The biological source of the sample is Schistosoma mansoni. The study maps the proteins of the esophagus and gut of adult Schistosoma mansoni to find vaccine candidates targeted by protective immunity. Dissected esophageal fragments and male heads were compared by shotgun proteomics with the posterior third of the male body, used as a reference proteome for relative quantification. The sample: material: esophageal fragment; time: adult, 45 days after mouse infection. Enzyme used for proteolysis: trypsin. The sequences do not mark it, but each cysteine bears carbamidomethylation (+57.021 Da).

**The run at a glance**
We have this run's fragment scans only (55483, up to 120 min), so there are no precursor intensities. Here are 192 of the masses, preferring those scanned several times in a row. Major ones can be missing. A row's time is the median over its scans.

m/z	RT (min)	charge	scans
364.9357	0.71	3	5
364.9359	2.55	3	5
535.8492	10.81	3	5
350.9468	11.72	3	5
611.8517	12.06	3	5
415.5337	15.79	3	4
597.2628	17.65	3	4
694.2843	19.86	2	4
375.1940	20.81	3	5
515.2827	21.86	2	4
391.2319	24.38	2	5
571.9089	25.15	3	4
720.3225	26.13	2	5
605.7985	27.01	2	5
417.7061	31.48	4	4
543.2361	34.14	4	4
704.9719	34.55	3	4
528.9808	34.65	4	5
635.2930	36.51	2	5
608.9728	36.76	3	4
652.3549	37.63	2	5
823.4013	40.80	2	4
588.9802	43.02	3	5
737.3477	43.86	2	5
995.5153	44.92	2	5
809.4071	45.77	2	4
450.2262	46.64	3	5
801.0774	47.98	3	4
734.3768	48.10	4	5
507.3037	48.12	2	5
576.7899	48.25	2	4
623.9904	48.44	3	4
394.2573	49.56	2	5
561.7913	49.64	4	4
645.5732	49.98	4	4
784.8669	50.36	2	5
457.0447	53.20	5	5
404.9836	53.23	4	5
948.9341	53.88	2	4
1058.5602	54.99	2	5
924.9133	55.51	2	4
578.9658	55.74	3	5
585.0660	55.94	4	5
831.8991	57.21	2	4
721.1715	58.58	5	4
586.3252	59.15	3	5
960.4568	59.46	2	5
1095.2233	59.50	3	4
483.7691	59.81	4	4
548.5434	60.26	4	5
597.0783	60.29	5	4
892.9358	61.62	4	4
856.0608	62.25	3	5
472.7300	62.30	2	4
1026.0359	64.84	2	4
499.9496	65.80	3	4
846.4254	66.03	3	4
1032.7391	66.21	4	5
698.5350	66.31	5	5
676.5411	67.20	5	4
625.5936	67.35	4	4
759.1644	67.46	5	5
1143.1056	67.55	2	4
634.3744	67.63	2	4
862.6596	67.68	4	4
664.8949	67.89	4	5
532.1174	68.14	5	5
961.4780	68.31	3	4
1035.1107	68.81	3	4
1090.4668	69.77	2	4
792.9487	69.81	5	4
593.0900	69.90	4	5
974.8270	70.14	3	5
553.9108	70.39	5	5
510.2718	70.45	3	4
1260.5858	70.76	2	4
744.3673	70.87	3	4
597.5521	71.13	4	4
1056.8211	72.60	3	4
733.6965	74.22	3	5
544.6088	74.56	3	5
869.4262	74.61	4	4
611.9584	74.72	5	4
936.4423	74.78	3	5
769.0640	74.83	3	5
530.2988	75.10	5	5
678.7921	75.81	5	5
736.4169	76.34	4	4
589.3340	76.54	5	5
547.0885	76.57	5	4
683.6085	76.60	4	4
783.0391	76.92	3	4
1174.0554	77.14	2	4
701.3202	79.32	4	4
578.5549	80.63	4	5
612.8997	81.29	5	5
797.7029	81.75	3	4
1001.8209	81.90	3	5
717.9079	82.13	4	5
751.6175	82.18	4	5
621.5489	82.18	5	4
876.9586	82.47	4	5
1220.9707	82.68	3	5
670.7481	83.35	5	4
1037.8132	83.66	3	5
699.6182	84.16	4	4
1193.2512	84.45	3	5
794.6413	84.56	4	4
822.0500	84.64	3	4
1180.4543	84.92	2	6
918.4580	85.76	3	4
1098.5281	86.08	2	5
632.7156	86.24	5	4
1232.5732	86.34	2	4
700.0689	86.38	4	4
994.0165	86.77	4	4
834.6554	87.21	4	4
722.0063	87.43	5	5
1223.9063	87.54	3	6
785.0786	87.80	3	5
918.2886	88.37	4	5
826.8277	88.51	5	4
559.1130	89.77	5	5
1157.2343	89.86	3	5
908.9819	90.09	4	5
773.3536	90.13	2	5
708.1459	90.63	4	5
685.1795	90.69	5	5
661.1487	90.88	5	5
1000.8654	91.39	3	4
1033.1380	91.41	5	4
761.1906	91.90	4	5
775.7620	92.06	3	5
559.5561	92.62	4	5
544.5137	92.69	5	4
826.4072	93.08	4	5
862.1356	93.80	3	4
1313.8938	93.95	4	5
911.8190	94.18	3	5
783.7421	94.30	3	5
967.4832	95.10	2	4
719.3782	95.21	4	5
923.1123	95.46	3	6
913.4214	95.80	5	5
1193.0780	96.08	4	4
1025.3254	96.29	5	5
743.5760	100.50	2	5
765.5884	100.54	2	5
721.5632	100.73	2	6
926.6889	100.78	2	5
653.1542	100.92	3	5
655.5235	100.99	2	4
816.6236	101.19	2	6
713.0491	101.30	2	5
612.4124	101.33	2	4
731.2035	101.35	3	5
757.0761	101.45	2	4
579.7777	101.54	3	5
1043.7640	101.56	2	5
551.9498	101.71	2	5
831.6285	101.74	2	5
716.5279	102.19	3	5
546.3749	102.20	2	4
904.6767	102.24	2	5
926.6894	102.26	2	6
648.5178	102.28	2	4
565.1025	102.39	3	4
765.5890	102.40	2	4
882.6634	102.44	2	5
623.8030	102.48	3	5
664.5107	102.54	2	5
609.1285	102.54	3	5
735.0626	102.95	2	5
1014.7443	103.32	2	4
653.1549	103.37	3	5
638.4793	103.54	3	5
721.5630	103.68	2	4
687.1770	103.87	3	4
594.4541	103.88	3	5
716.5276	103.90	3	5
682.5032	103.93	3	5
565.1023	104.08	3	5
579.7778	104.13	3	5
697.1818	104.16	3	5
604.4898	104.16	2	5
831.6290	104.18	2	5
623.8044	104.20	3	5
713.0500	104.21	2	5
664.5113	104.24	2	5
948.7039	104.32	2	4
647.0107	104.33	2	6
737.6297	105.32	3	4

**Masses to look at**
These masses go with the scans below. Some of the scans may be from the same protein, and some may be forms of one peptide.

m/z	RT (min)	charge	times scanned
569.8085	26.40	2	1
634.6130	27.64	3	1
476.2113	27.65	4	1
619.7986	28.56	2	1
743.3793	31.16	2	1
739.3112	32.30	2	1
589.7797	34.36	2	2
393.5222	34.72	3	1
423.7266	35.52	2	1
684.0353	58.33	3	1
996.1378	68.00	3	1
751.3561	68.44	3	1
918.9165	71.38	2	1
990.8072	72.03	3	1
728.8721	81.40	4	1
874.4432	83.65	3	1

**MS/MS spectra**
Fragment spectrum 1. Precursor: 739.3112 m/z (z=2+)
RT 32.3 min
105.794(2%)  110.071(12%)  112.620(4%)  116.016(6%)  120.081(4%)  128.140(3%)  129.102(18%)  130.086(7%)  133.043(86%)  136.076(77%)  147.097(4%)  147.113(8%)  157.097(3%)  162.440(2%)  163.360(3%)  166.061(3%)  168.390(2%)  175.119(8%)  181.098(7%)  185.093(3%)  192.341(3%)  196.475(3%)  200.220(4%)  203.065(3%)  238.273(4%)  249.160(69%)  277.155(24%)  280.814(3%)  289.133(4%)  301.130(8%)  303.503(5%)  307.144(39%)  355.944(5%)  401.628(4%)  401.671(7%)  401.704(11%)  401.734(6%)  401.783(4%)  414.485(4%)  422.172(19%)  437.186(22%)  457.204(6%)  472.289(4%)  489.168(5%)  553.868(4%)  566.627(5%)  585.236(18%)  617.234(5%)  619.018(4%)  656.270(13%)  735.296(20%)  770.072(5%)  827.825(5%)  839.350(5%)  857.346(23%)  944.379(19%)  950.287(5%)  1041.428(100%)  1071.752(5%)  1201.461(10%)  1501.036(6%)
Putative peptide: YLCPSSNAYDCK, probability 0.99
Fragment ions: 147.11 (y1), 307.14 (y2), 422.17 (y3), 585.24 (y4), 656.27 (y5), 857.35 (y7), 944.38 (y8), 1041.43 (y9), 1201.46 (y10), 277.16 (b2), 437.19 (b3), 129.10 (y1-H2O), 130.09 (y1-NH3), 289.13 (y2-H2O), 249.16 (a2), 157.10 (int. PS-CO), 185.09 (int. PS), 457.20 (int. PSSNA), 133.04 (imm(C(cam))), 136.08 (imm(Y))

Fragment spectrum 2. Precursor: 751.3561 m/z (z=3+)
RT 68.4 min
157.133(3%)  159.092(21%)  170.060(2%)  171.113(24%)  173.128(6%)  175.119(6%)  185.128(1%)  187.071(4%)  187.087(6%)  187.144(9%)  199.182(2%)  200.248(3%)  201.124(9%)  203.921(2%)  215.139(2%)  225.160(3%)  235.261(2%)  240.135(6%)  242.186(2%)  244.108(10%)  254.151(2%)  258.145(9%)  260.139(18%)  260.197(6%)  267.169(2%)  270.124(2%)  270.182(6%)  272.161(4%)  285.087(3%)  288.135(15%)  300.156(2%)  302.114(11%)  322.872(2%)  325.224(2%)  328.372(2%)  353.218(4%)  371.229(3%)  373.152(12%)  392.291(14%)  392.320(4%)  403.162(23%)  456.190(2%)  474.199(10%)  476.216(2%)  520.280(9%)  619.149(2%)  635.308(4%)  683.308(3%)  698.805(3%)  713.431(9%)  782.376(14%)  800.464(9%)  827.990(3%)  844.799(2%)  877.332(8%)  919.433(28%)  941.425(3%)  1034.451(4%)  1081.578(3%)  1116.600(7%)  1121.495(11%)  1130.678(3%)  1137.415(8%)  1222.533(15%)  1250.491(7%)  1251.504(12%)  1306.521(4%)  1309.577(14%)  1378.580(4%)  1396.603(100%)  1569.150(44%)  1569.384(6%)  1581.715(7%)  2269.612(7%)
Putative peptide: IGVTWDAISSTSDHFDEMLK, probability 0.99
Fragment ions: 260.20 (y2), 520.28 (y4), 635.31 (y5), 782.38 (y6), 919.43 (y7), 1034.45 (y8), 1121.50 (y9), 1222.53 (y10), 1309.58 (y11), 1396.60 (y12), 698.81 (y12++), 941.43 (y16++), 171.11 (b2), 270.18 (b3), 371.23 (b4), 353.22 (b4-H2O), 242.19 (a3), 157.13 (int. AI-CO), 173.13 (int. VT-CO), 185.13 (int. AI), 187.07 (int. DA), 201.12 (int. VT), 240.14 (int. GVT-H2O), 258.15 (int. GVT), 260.14 (int. TW-CO), 270.12 (int. TW-H2O), 288.14 (int. TW), 300.16 (int. DAI), 302.11 (int. WD), 373.15 (int. WDA), 403.16 (int. TWD), 474.20 (int. TWDA), 159.09 (imm(W))
Likely co-fragmented peptide: TLGSSMLFNSVTSQSPLLTNR [z=3] - 175.12 (y1), 215.14 (b2), 272.16 (b3), 713.43 (y6), 800.46 (y7), 1116.60 (y10)

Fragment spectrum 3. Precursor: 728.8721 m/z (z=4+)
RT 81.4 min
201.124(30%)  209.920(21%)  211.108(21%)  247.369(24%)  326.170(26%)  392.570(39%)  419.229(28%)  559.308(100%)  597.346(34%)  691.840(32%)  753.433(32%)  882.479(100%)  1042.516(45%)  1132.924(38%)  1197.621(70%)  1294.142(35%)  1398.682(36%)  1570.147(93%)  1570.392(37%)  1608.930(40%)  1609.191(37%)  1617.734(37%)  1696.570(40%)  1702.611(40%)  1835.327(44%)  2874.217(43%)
Putative peptide: YKVYPLYDFACPVVDSIEGVTHALR, probability 0.60; something else, probability 0.40
Fragment ions: 597.35 (y5), 753.43 (y7), 882.48 (y8), 1197.62 (y11), 1042.52 (b8)

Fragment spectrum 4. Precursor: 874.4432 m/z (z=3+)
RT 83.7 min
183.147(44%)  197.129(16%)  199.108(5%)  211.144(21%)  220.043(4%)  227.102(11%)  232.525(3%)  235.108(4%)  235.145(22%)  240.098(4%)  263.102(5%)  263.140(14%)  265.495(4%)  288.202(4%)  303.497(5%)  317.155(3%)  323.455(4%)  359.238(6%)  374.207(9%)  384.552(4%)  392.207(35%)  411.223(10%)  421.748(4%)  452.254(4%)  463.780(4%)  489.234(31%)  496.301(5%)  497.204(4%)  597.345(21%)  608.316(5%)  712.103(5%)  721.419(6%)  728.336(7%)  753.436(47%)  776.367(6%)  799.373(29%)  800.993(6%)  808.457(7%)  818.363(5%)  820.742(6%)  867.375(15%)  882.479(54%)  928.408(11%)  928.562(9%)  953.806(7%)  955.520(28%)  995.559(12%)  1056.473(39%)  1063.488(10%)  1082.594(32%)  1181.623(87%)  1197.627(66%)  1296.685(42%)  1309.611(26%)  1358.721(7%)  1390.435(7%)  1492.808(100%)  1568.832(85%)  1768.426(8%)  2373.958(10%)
Putative peptide: VYPLYDFACPVVDSIEGVTHALR, probability 0.99
Fragment ions: 288.20 (y2), 359.24 (y3), 496.30 (y4), 597.35 (y5), 753.44 (y7), 882.48 (y8), 995.56 (y9), 1082.59 (y10), 1197.63 (y11), 1296.69 (y12), 1492.81 (y14), 263.14 (b2), 235.15 (a2), 374.21 (int. YPL), 411.22 (int. PVVD), 489.23 (int. PLYD), 497.20 (int. YDFA)

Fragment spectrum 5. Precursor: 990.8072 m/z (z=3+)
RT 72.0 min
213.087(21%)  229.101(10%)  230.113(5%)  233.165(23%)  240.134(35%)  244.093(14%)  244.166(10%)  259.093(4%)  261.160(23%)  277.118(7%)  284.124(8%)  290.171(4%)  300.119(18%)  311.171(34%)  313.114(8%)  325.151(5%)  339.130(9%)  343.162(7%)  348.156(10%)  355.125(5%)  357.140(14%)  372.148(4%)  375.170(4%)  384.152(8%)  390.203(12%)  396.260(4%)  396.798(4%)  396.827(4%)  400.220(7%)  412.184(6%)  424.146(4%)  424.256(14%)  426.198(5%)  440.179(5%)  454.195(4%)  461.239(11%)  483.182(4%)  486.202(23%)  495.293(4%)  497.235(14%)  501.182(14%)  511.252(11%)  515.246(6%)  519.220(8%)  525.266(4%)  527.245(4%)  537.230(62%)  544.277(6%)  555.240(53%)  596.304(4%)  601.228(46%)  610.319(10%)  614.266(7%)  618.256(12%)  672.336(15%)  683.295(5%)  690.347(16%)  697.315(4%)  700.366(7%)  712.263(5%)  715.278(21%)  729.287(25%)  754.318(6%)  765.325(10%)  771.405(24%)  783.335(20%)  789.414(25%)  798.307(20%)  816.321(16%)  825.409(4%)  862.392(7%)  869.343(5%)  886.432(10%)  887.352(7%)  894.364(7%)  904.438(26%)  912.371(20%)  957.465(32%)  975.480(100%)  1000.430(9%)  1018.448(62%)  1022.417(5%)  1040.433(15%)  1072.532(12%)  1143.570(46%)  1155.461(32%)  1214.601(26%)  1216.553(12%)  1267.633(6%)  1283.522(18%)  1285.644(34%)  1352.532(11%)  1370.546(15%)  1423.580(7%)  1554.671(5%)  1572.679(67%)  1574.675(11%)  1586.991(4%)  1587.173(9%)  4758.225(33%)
Putative peptide: LFEATQVDAPAAAIPDSGPTPMEQDQSAL, probability 0.99
Fragment ions: 290.17 (y3), 1018.45 (y9), 1216.55 (y11), 1572.68 (y15), 261.16 (b2), 390.20 (b3), 461.24 (b4), 690.35 (b6), 789.41 (b7), 904.44 (b8), 975.48 (b9), 1072.53 (b10), 1143.57 (b11), 1214.60 (b12), 1285.64 (b13), 400.22 (y4-H2O), 515.25 (y5-H2O), 1554.67 (y15-H2O), 544.28 (b5-H2O), 672.34 (b6-H2O), 771.41 (b7-H2O), 886.43 (b8-H2O), 957.47 (b9-H2O), 1267.63 (b13-H2O), 233.17 (a2), 213.09 (int. PD), 229.10 (int. PM), 230.11 (int. TQ), 240.13 (int. APA), 244.09 (int. QD), 277.12 (int. FE), 284.12 (int. DAP), 300.12 (int. PDS), 311.17 (int. APAA), 343.16 (int. QVD), 348.16 (int. FEA), 357.14 (int. PDSG), 424.26 (int. PAAAI), 454.20 (int. PDSGP), 486.20 (int. PMEQ), 555.24 (int. PDSGPT), 601.23 (int. PMEQD), 729.29 (int. PMEQDQ)

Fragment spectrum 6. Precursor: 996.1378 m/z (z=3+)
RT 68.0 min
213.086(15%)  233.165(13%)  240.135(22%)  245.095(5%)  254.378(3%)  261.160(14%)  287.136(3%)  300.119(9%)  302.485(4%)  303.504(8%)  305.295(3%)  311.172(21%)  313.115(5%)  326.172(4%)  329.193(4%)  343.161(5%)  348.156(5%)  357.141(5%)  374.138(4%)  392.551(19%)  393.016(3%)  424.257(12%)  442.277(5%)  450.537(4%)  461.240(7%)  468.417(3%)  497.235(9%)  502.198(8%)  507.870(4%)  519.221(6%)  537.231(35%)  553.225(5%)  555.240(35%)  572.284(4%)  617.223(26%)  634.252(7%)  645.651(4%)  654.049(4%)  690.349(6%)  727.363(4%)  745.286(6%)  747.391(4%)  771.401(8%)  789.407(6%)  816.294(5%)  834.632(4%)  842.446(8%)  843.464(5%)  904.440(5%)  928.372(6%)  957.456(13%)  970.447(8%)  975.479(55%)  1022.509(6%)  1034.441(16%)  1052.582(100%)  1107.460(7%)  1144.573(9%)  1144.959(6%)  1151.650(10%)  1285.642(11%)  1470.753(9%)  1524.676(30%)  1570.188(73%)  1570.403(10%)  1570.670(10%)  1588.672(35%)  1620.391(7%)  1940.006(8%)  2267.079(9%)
Against scan 5, this peptide measures about 15.99 Da heavier. The peaks in common include that scan's b2, b4, b6, b7, b8, b9 and b13. Shifted by that mass: that scan's y9 to 1034.44, y15 to 1588.67.
Putative peptide: LFEATQVDAPAAAIPDSGPTPM(ox)EQDQSAL, probability 0.90
Fragment ions: 1034.44 (y9), 1588.67 (y15), 261.16 (b2), 461.24 (b4), 690.35 (b6), 789.41 (b7), 904.44 (b8), 975.48 (b9), 1285.64 (b13), 970.45 (y9-CH4SO), 1524.68 (y15-CH4SO), 1570.67 (y15-H2O), 771.40 (b7-H2O), 957.46 (b9-H2O), 233.17 (a2), 240.14 (int. APA), 287.14 (int. QSA), 300.12 (int. PDS), 311.17 (int. APAA), 326.17 (int. IPD), 343.16 (int. QVD), 348.16 (int. FEA), 357.14 (int. PDSG), 374.14 (int. PM(ox)E), 424.26 (int. PAAAI), 502.20 (int. PM(ox)EQ), 555.24 (int. PDSGPT), 617.22 (int. PM(ox)EQD), 745.29 (int. PM(ox)EQDQ)

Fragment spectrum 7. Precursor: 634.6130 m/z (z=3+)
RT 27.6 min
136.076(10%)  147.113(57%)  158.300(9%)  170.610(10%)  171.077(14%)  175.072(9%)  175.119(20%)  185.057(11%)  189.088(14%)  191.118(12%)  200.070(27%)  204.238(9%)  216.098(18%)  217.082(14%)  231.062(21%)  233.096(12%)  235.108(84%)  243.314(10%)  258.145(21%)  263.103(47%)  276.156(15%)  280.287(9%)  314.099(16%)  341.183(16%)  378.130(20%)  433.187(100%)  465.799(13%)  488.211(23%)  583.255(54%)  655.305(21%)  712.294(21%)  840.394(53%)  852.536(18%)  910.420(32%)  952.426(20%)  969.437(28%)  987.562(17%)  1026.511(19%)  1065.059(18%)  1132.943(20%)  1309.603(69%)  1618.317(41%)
Putative peptide: FDDTNPDKEKECFEK, probability 0.99
Fragment ions: 147.11 (y1), 276.16 (y2), 583.26 (y4), 712.29 (y5), 840.39 (y6), 969.44 (y7), 1309.60 (y10), 655.31 (y10++), 263.10 (b2), 378.13 (b3), 258.15 (y2-H2O), 235.11 (a2), 189.09 (int. DT-CO), 216.10 (int. TN), 217.08 (int. DT), 231.06 (int. DD), 341.18 (int. PDK)

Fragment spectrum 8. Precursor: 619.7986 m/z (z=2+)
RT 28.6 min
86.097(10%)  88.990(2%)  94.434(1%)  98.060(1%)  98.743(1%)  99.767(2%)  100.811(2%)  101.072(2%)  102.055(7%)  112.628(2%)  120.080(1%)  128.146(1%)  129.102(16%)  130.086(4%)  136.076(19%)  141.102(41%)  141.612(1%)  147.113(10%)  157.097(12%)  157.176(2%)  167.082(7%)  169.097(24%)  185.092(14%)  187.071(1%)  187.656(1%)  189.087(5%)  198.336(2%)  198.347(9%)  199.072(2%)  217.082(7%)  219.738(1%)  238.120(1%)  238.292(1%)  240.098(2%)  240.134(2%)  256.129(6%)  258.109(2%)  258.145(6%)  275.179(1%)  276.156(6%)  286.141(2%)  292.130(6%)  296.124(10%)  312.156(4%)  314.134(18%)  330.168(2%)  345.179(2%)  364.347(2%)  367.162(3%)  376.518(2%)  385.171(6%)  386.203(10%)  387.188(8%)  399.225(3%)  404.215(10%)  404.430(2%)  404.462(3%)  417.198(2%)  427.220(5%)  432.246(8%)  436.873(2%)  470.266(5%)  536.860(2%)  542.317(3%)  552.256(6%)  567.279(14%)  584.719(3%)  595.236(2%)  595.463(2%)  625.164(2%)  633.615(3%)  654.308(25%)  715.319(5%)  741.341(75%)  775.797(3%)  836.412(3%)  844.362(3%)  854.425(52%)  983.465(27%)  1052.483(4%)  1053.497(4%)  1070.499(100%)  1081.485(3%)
Putative peptide: APSELSSYQEK, probability 0.99
Fragment ions: 147.11 (y1), 276.16 (y2), 404.22 (y3), 567.28 (y4), 654.31 (y5), 741.34 (y6), 854.43 (y7), 983.47 (y8), 1070.50 (y9), 169.10 (b2), 256.13 (b3), 385.17 (b4), 129.10 (y1-H2O), 130.09 (y1-NH3), 258.15 (y2-H2O), 386.20 (y3-H2O), 387.19 (y3-NH3), 836.41 (y7-H2O), 1052.48 (y9-H2O), 238.12 (b3-H2O), 367.16 (b4-H2O), 141.10 (a2), 157.10 (int. PS-CO), 167.08 (int. PS-H2O), 185.09 (int. PS), 189.09 (int. SE-CO), 199.07 (int. SE-H2O), 217.08 (int. SE), 240.10 (int. QE-H2O), 258.11 (int. QE), 292.13 (int. YQ), 296.12 (int. PSE-H2O), 312.16 (int. SEL-H2O), 314.13 (int. PSE), 330.17 (int. SEL), 417.20 (int. SELS), 427.22 (int. PSEL), 86.10 (imm(L/I)), 101.07 (imm(Q)), 102.06 (imm(E)), 136.08 (imm(Y))

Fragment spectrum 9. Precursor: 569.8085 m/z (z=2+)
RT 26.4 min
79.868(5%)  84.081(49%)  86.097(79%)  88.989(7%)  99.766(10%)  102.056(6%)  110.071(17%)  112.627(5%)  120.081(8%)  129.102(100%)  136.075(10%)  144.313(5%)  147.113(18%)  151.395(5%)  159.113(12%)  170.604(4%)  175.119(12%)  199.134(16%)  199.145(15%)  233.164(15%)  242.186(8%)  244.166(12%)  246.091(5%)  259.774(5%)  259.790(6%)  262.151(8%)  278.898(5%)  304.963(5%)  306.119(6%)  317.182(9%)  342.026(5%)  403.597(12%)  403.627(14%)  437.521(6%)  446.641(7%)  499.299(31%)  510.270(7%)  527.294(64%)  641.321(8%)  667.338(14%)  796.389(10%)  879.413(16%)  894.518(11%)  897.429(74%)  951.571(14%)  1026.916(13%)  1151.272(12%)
Putative peptide: LKTEIYESR, probability 0.99
Fragment ions: 175.12 (y1), 262.15 (y2), 667.34 (y5), 796.39 (y6), 897.43 (y7), 242.19 (b2), 879.41 (y7-H2O), 84.08 (imm(K-NH3)), 86.10 (imm(L/I)), 102.06 (imm(E)), 136.08 (imm(Y))

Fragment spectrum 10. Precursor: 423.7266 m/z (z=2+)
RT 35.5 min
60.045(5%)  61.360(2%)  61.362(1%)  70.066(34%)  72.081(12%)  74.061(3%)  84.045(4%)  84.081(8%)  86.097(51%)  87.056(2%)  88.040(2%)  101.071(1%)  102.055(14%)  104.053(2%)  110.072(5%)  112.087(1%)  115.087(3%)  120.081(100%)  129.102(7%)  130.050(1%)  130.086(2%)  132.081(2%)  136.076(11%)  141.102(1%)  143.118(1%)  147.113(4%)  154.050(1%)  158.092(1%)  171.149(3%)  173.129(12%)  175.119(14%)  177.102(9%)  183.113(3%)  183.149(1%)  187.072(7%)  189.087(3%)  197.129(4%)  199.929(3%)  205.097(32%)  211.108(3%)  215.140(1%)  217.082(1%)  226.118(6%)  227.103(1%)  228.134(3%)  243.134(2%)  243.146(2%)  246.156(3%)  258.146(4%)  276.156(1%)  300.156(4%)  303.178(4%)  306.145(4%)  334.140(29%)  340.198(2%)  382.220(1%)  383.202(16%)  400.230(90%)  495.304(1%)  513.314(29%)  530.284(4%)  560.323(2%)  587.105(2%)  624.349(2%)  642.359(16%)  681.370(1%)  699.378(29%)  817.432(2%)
Putative peptide: FGELPGAR, probability 0.99
Fragment ions: 175.12 (y1), 246.16 (y2), 303.18 (y3), 400.23 (y4), 513.31 (y5), 642.36 (y6), 699.38 (y7), 205.10 (b2), 334.14 (b3), 158.09 (y1-NH3), 382.22 (y4-H2O), 383.20 (y4-NH3), 624.35 (y6-H2O), 681.37 (y7-H2O), 177.10 (a2), 306.15 (a3), 187.07 (int. GE), 215.14 (int. EL-CO), 226.12 (int. PGA), 243.13 (int. EL), 300.16 (int. GEL), 70.07 (imm(P)), 84.05 (imm(E-H2O)), 86.10 (imm(L/I)), 102.06 (imm(E)), 112.09 (imm(R-NH3)), 120.08 (imm(F))

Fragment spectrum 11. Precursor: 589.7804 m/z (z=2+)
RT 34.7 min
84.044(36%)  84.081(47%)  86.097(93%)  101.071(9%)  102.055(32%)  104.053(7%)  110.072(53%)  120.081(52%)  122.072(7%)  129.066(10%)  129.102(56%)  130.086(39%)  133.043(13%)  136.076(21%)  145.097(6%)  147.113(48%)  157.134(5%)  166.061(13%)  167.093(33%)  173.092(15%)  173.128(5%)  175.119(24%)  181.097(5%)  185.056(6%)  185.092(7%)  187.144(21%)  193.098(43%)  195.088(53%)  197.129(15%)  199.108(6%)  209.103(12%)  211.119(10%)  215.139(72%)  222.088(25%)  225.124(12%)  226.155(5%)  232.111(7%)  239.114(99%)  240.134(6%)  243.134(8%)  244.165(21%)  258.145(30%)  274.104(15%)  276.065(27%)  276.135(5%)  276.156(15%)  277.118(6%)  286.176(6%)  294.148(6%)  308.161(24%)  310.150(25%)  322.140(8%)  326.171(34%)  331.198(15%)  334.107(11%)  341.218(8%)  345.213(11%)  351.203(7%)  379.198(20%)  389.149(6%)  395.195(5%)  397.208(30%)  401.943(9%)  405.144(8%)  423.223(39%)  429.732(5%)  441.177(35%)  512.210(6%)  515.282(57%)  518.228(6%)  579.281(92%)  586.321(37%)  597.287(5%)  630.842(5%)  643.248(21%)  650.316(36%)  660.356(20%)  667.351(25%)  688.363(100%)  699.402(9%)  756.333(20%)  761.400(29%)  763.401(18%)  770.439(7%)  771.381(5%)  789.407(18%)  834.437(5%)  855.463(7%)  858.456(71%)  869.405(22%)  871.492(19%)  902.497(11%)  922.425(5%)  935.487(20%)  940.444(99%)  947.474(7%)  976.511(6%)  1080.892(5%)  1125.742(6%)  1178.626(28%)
Putative peptide: THASDMLFEK, probability 0.99
Fragment ions: 147.11 (y1), 276.16 (y2), 423.22 (y3), 667.35 (y5), 869.41 (y7), 940.44 (y8), 239.11 (b2), 310.15 (b3), 512.21 (b5), 643.25 (b6), 756.33 (b7), 129.10 (y1-H2O), 130.09 (y1-NH3), 258.15 (y2-H2O), 650.32 (y5-NH3), 922.43 (y8-H2O), 211.12 (a2), 274.10 (int. ASD), 334.11 (int. SDM), 405.14 (int. ASDM), 84.04 (imm(E-H2O)), 84.08 (imm(K-NH3)), 86.10 (imm(L/I)), 102.06 (imm(E)), 104.05 (imm(M)), 110.07 (imm(H)), 120.08 (imm(F))

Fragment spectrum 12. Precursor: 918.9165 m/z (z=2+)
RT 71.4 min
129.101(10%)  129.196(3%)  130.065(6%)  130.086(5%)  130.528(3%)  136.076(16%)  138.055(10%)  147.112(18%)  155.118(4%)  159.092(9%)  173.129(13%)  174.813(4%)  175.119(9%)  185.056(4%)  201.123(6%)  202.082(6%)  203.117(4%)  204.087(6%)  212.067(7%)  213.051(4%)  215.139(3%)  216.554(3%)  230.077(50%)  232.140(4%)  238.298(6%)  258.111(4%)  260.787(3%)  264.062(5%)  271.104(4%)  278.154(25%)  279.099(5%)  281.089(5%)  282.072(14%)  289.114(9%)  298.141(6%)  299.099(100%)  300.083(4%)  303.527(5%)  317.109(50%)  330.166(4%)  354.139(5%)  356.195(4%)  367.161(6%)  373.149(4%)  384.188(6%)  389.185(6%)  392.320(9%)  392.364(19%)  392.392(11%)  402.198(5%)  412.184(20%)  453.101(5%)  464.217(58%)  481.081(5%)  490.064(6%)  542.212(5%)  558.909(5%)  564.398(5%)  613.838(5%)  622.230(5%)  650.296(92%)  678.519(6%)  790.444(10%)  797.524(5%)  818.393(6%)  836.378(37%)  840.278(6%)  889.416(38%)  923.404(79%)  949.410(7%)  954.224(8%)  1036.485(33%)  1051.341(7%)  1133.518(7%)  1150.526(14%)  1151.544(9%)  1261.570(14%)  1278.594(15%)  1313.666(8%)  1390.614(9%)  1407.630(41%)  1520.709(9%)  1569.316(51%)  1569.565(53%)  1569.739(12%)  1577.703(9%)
Putative peptide: DNSIEQNLSWWGEMK, probability 0.99
Fragment ions: 147.11 (y1), 278.15 (y2), 464.22 (y4), 650.30 (y5), 836.38 (y6), 923.40 (y7), 1036.49 (y8), 1150.53 (y9), 1278.59 (y10), 1407.63 (y11), 1520.71 (y12), 230.08 (b2), 317.11 (b3), 129.10 (y1-H2O), 130.09 (y1-NH3), 389.19 (y3-H2O), 1133.52 (y9-NH3), 1261.57 (y10-NH3), 1390.61 (y11-NH3), 212.07 (b2-H2O), 213.05 (b2-NH3), 299.10 (b3-H2O), 300.08 (b3-NH3), 412.18 (b4-H2O), 542.21 (b5-NH3), 202.08 (a2), 289.11 (a3), 173.13 (int. SI-CO), 201.12 (int. SI), 330.17 (int. SIE), 356.20 (int. QNL), 373.15 (int. WGE), 159.09 (imm(W))

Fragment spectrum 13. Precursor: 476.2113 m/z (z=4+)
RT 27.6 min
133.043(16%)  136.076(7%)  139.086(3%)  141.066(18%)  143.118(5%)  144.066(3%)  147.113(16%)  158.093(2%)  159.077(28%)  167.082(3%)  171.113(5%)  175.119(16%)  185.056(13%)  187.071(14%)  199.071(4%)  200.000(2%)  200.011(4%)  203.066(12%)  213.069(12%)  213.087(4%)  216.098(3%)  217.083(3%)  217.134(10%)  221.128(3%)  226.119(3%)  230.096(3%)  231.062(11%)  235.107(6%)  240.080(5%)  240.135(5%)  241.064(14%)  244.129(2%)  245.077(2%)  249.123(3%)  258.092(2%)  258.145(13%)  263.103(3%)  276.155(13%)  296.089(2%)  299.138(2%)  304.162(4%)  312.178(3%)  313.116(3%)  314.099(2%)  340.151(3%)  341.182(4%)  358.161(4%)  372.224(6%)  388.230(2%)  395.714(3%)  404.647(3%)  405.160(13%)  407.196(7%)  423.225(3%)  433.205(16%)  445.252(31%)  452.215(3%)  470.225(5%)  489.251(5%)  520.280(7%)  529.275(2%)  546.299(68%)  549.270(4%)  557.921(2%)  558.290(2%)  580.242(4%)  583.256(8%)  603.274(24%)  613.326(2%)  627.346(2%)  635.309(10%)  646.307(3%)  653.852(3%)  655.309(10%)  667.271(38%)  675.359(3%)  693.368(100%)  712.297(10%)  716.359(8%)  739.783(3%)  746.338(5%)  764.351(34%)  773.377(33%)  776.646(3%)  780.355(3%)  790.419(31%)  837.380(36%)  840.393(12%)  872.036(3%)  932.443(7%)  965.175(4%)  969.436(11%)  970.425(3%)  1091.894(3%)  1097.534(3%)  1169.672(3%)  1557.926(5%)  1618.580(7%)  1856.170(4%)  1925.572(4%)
The same neutral mass as scan 7, at another charge and at about the same time. The peaks in common include scan 7's b2, y1, y2, y4, y5, y6, y7 and y10++.
Putative peptide: FDDTNPDKEKECFEK, probability 0.90
Fragment ions: 147.11 (y1), 276.16 (y2), 423.23 (y3), 583.26 (y4), 712.30 (y5), 840.39 (y6), 969.44 (y7), 1097.53 (y8), 549.27 (y8++), 655.31 (y10++), 263.10 (b2), 258.15 (y2-H2O), 646.31 (y10-H2O++), 235.11 (a2), 133.04 (imm(C(cam)))
Likely co-fragmented peptide: CPFTGNVR [z=2] - 175.12 (y1), 258.09 (b2), 388.23 (y3), 405.16 (b3), 445.25 (y4), 546.30 (y5), 693.37 (y6), 790.42 (y7)

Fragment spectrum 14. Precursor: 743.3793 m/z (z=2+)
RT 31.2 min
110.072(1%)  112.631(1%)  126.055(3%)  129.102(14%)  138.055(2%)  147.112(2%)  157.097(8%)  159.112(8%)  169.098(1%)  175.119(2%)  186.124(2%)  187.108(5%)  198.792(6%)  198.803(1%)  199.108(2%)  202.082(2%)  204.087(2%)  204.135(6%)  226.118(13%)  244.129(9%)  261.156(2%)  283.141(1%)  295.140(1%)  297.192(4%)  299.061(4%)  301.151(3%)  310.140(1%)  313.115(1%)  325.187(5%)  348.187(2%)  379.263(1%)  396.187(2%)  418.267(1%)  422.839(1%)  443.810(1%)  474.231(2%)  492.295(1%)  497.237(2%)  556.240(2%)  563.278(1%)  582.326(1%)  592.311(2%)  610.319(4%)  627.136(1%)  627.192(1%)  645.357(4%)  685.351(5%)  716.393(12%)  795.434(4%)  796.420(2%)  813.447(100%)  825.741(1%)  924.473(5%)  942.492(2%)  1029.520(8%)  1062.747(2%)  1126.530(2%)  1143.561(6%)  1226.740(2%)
Putative peptide: GVSVNSEPPSNTIGK, probability 0.99
Fragment ions: 147.11 (y1), 204.14 (y2), 418.27 (y4), 716.39 (y7), 813.45 (y8), 942.49 (y9), 1029.52 (y10), 1143.56 (y11), 157.10 (b2), 244.13 (b3), 186.12 (y2-H2O), 187.11 (y2-NH3), 795.43 (y8-H2O), 796.42 (y8-NH3), 924.47 (y9-H2O), 1126.53 (y11-NH3), 563.28 (y11-H2O++), 226.12 (b3-H2O), 325.19 (b4-H2O), 129.10 (a2), 202.08 (int. NS), 283.14 (int. SVN-H2O), 301.15 (int. SVN), 396.19 (int. PPSN), 497.24 (int. PPSNT), 610.32 (int. PPSNTI)

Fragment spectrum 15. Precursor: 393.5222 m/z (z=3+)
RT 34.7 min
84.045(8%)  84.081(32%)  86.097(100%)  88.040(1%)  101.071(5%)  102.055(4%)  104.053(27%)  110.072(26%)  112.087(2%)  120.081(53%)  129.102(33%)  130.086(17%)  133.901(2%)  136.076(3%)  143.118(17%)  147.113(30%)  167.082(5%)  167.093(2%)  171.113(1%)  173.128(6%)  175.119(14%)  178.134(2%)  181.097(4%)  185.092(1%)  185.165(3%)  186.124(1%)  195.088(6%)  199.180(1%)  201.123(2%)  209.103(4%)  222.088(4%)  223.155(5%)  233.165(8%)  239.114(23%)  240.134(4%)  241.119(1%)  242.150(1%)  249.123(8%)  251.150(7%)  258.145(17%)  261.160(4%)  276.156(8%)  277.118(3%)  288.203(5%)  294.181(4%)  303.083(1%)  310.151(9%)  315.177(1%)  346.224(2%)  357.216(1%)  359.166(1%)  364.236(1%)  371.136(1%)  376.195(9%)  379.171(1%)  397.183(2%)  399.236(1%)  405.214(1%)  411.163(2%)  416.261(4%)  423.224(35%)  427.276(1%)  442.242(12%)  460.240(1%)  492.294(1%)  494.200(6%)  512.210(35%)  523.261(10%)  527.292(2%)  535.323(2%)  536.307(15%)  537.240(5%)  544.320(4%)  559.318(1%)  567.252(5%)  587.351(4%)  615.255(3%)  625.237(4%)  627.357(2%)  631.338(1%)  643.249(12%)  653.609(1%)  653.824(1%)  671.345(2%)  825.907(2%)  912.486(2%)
Same neutral mass as scan 11, at another charge and at about the same time. Recurring here: that scan's b2, b3, b5, b6, y1, y2 and y3.
Putative peptide: THASDMLFEK, probability 0.99
Fragment ions: 147.11 (y1), 276.16 (y2), 423.22 (y3), 536.31 (y4), 239.11 (b2), 310.15 (b3), 397.18 (b4), 512.21 (b5), 643.25 (b6), 129.10 (y1-H2O), 130.09 (y1-NH3), 258.15 (y2-H2O), 405.21 (y3-H2O), 379.17 (b4-H2O), 494.20 (b5-H2O), 625.24 (b6-H2O), 615.26 (a6), 209.10 (int. HA), 233.17 (int. LF-CO), 249.12 (int. FE-CO), 261.16 (int. LF), 277.12 (int. FE), 411.16 (int. HASD), 84.05 (imm(E-H2O)), 84.08 (imm(K-NH3)), 86.10 (imm(L/I)), 88.04 (imm(D)), 102.06 (imm(E)), 104.05 (imm(M)), 110.07 (imm(H)), 120.08 (imm(F))

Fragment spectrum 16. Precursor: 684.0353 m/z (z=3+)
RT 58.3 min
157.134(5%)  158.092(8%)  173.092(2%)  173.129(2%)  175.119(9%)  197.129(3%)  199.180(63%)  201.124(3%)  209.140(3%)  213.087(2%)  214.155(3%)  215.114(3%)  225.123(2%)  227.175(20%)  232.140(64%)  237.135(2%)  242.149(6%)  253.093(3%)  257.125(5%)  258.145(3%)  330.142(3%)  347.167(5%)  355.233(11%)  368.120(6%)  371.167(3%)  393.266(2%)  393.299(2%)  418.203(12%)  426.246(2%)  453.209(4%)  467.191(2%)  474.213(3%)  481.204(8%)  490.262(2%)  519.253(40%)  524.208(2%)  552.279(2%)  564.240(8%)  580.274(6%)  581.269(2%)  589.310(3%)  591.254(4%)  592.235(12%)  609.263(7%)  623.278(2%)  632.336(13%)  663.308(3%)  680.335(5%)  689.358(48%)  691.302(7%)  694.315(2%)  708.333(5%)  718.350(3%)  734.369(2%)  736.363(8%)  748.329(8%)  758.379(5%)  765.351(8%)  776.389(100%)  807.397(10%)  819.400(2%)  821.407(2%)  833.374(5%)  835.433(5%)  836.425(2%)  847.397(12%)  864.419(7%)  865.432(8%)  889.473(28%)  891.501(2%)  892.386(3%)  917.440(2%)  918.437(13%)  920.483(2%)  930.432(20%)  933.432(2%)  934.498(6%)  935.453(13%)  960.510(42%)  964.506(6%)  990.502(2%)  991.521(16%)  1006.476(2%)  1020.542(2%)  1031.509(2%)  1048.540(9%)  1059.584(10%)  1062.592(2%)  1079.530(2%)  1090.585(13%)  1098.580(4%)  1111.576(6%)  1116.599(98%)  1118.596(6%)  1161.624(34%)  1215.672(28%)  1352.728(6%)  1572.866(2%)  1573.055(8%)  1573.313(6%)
Putative peptide: IIQIDDHVGVAISGLTADGR, probability 0.99
Fragment ions: 175.12 (y1), 232.14 (y2), 347.17 (y3), 418.20 (y4), 519.25 (y5), 632.34 (y6), 689.36 (y7), 776.39 (y8), 889.47 (y9), 960.51 (y10), 1059.58 (y11), 1116.60 (y12), 1215.67 (y13), 1352.73 (y14), 227.18 (b2), 355.23 (b3), 835.43 (b7), 934.50 (b8), 991.52 (b9), 1090.59 (b10), 1161.62 (b11), 158.09 (y1-NH3), 215.11 (y2-NH3), 330.14 (y3-NH3), 758.38 (y8-H2O), 1098.58 (y12-H2O), 199.18 (a2), 1062.59 (a10), 173.09 (int. TA), 173.13 (int. IS-CO), 201.12 (int. IS), 209.14 (int. HV-CO), 214.16 (int. IQ-CO), 237.14 (int. HV), 242.15 (int. IQ), 253.09 (int. DH), 258.15 (int. ISG), 368.12 (int. DDH), 467.19 (int. DDHV), 481.20 (int. IDDH)
Likely co-fragmented peptide: NAAFVVEFESVR [z=2] - 257.13 (b3), 490.26 (y4), 964.51 (y8), 1111.58 (y9)

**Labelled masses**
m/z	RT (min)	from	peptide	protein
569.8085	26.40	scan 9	LKTEIYESR	Proline--tRNA ligase (A0A3Q0KMZ1)
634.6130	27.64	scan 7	FDDTNPDKEKECFEK	Proline--tRNA ligase (A0A3Q0KMZ1)
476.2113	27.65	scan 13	FDDTNPDKEKECFEK	Proline--tRNA ligase (A0A3Q0KMZ1)
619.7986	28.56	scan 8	APSELSSYQEK	Proteasome subunit alpha type (A0A5K4F0M9)
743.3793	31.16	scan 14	GVSVNSEPPSNTIGK	Proline--tRNA ligase (A0A3Q0KMZ1)
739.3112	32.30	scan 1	YLCPSSNAYDCK	Proteasome subunit alpha type (A0A5K4F0M9)
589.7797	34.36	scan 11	THASDMLFEK	Proline--tRNA ligase (A0A3Q0KMZ1)
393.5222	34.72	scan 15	THASDMLFEK	Proline--tRNA ligase (A0A3Q0KMZ1)
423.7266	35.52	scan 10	FGELPGAR	Proline--tRNA ligase (A0A3Q0KMZ1)
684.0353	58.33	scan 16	IIQIDDHVGVAISGLTADGR	Proteasome subunit alpha type (A0A5K4F0M9)
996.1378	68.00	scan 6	LFEATQVDAPAAAIPDSGPTPM(ox)EQDQSAL	Proteasome subunit alpha type (A0A5K4F0M9)
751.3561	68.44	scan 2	IGVTWDAISSTSDHFDEMLK	Proline--tRNA ligase (A0A3Q0KMZ1)
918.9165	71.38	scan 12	DNSIEQNLSWWGEMK	Proline--tRNA ligase (A0A3Q0KMZ1)
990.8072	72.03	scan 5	LFEATQVDAPAAAIPDSGPTPMEQDQSAL	Proteasome subunit alpha type (A0A5K4F0M9)
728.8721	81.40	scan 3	YKVYPLYDFACPVVDSIEGVTHALR (uncertain)	Proline--tRNA ligase (A0A3Q0KMZ1), if the peptide is right
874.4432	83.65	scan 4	VYPLYDFACPVVDSIEGVTHALR	Proline--tRNA ligase (A0A3Q0KMZ1)

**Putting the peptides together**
- Scans 1, 5, 6, 8 and 16: 4 peptides of Proteasome subunit alpha type (A0A5K4F0M9). These scans cover residues 52-82, 146-157 and 235-263 of its 263 residues.
- Scans 2, 4, 7, 9, 10, 11, 12, 13, 14 and 15: 8 peptides of Proline--tRNA ligase (A0A3Q0KMZ1). These scans cover residues 130-138, 143-167, 171-178, 220-234, 243-262, 297-311 and 357-379 of its 1346 residues. Scan 3 may belong here too.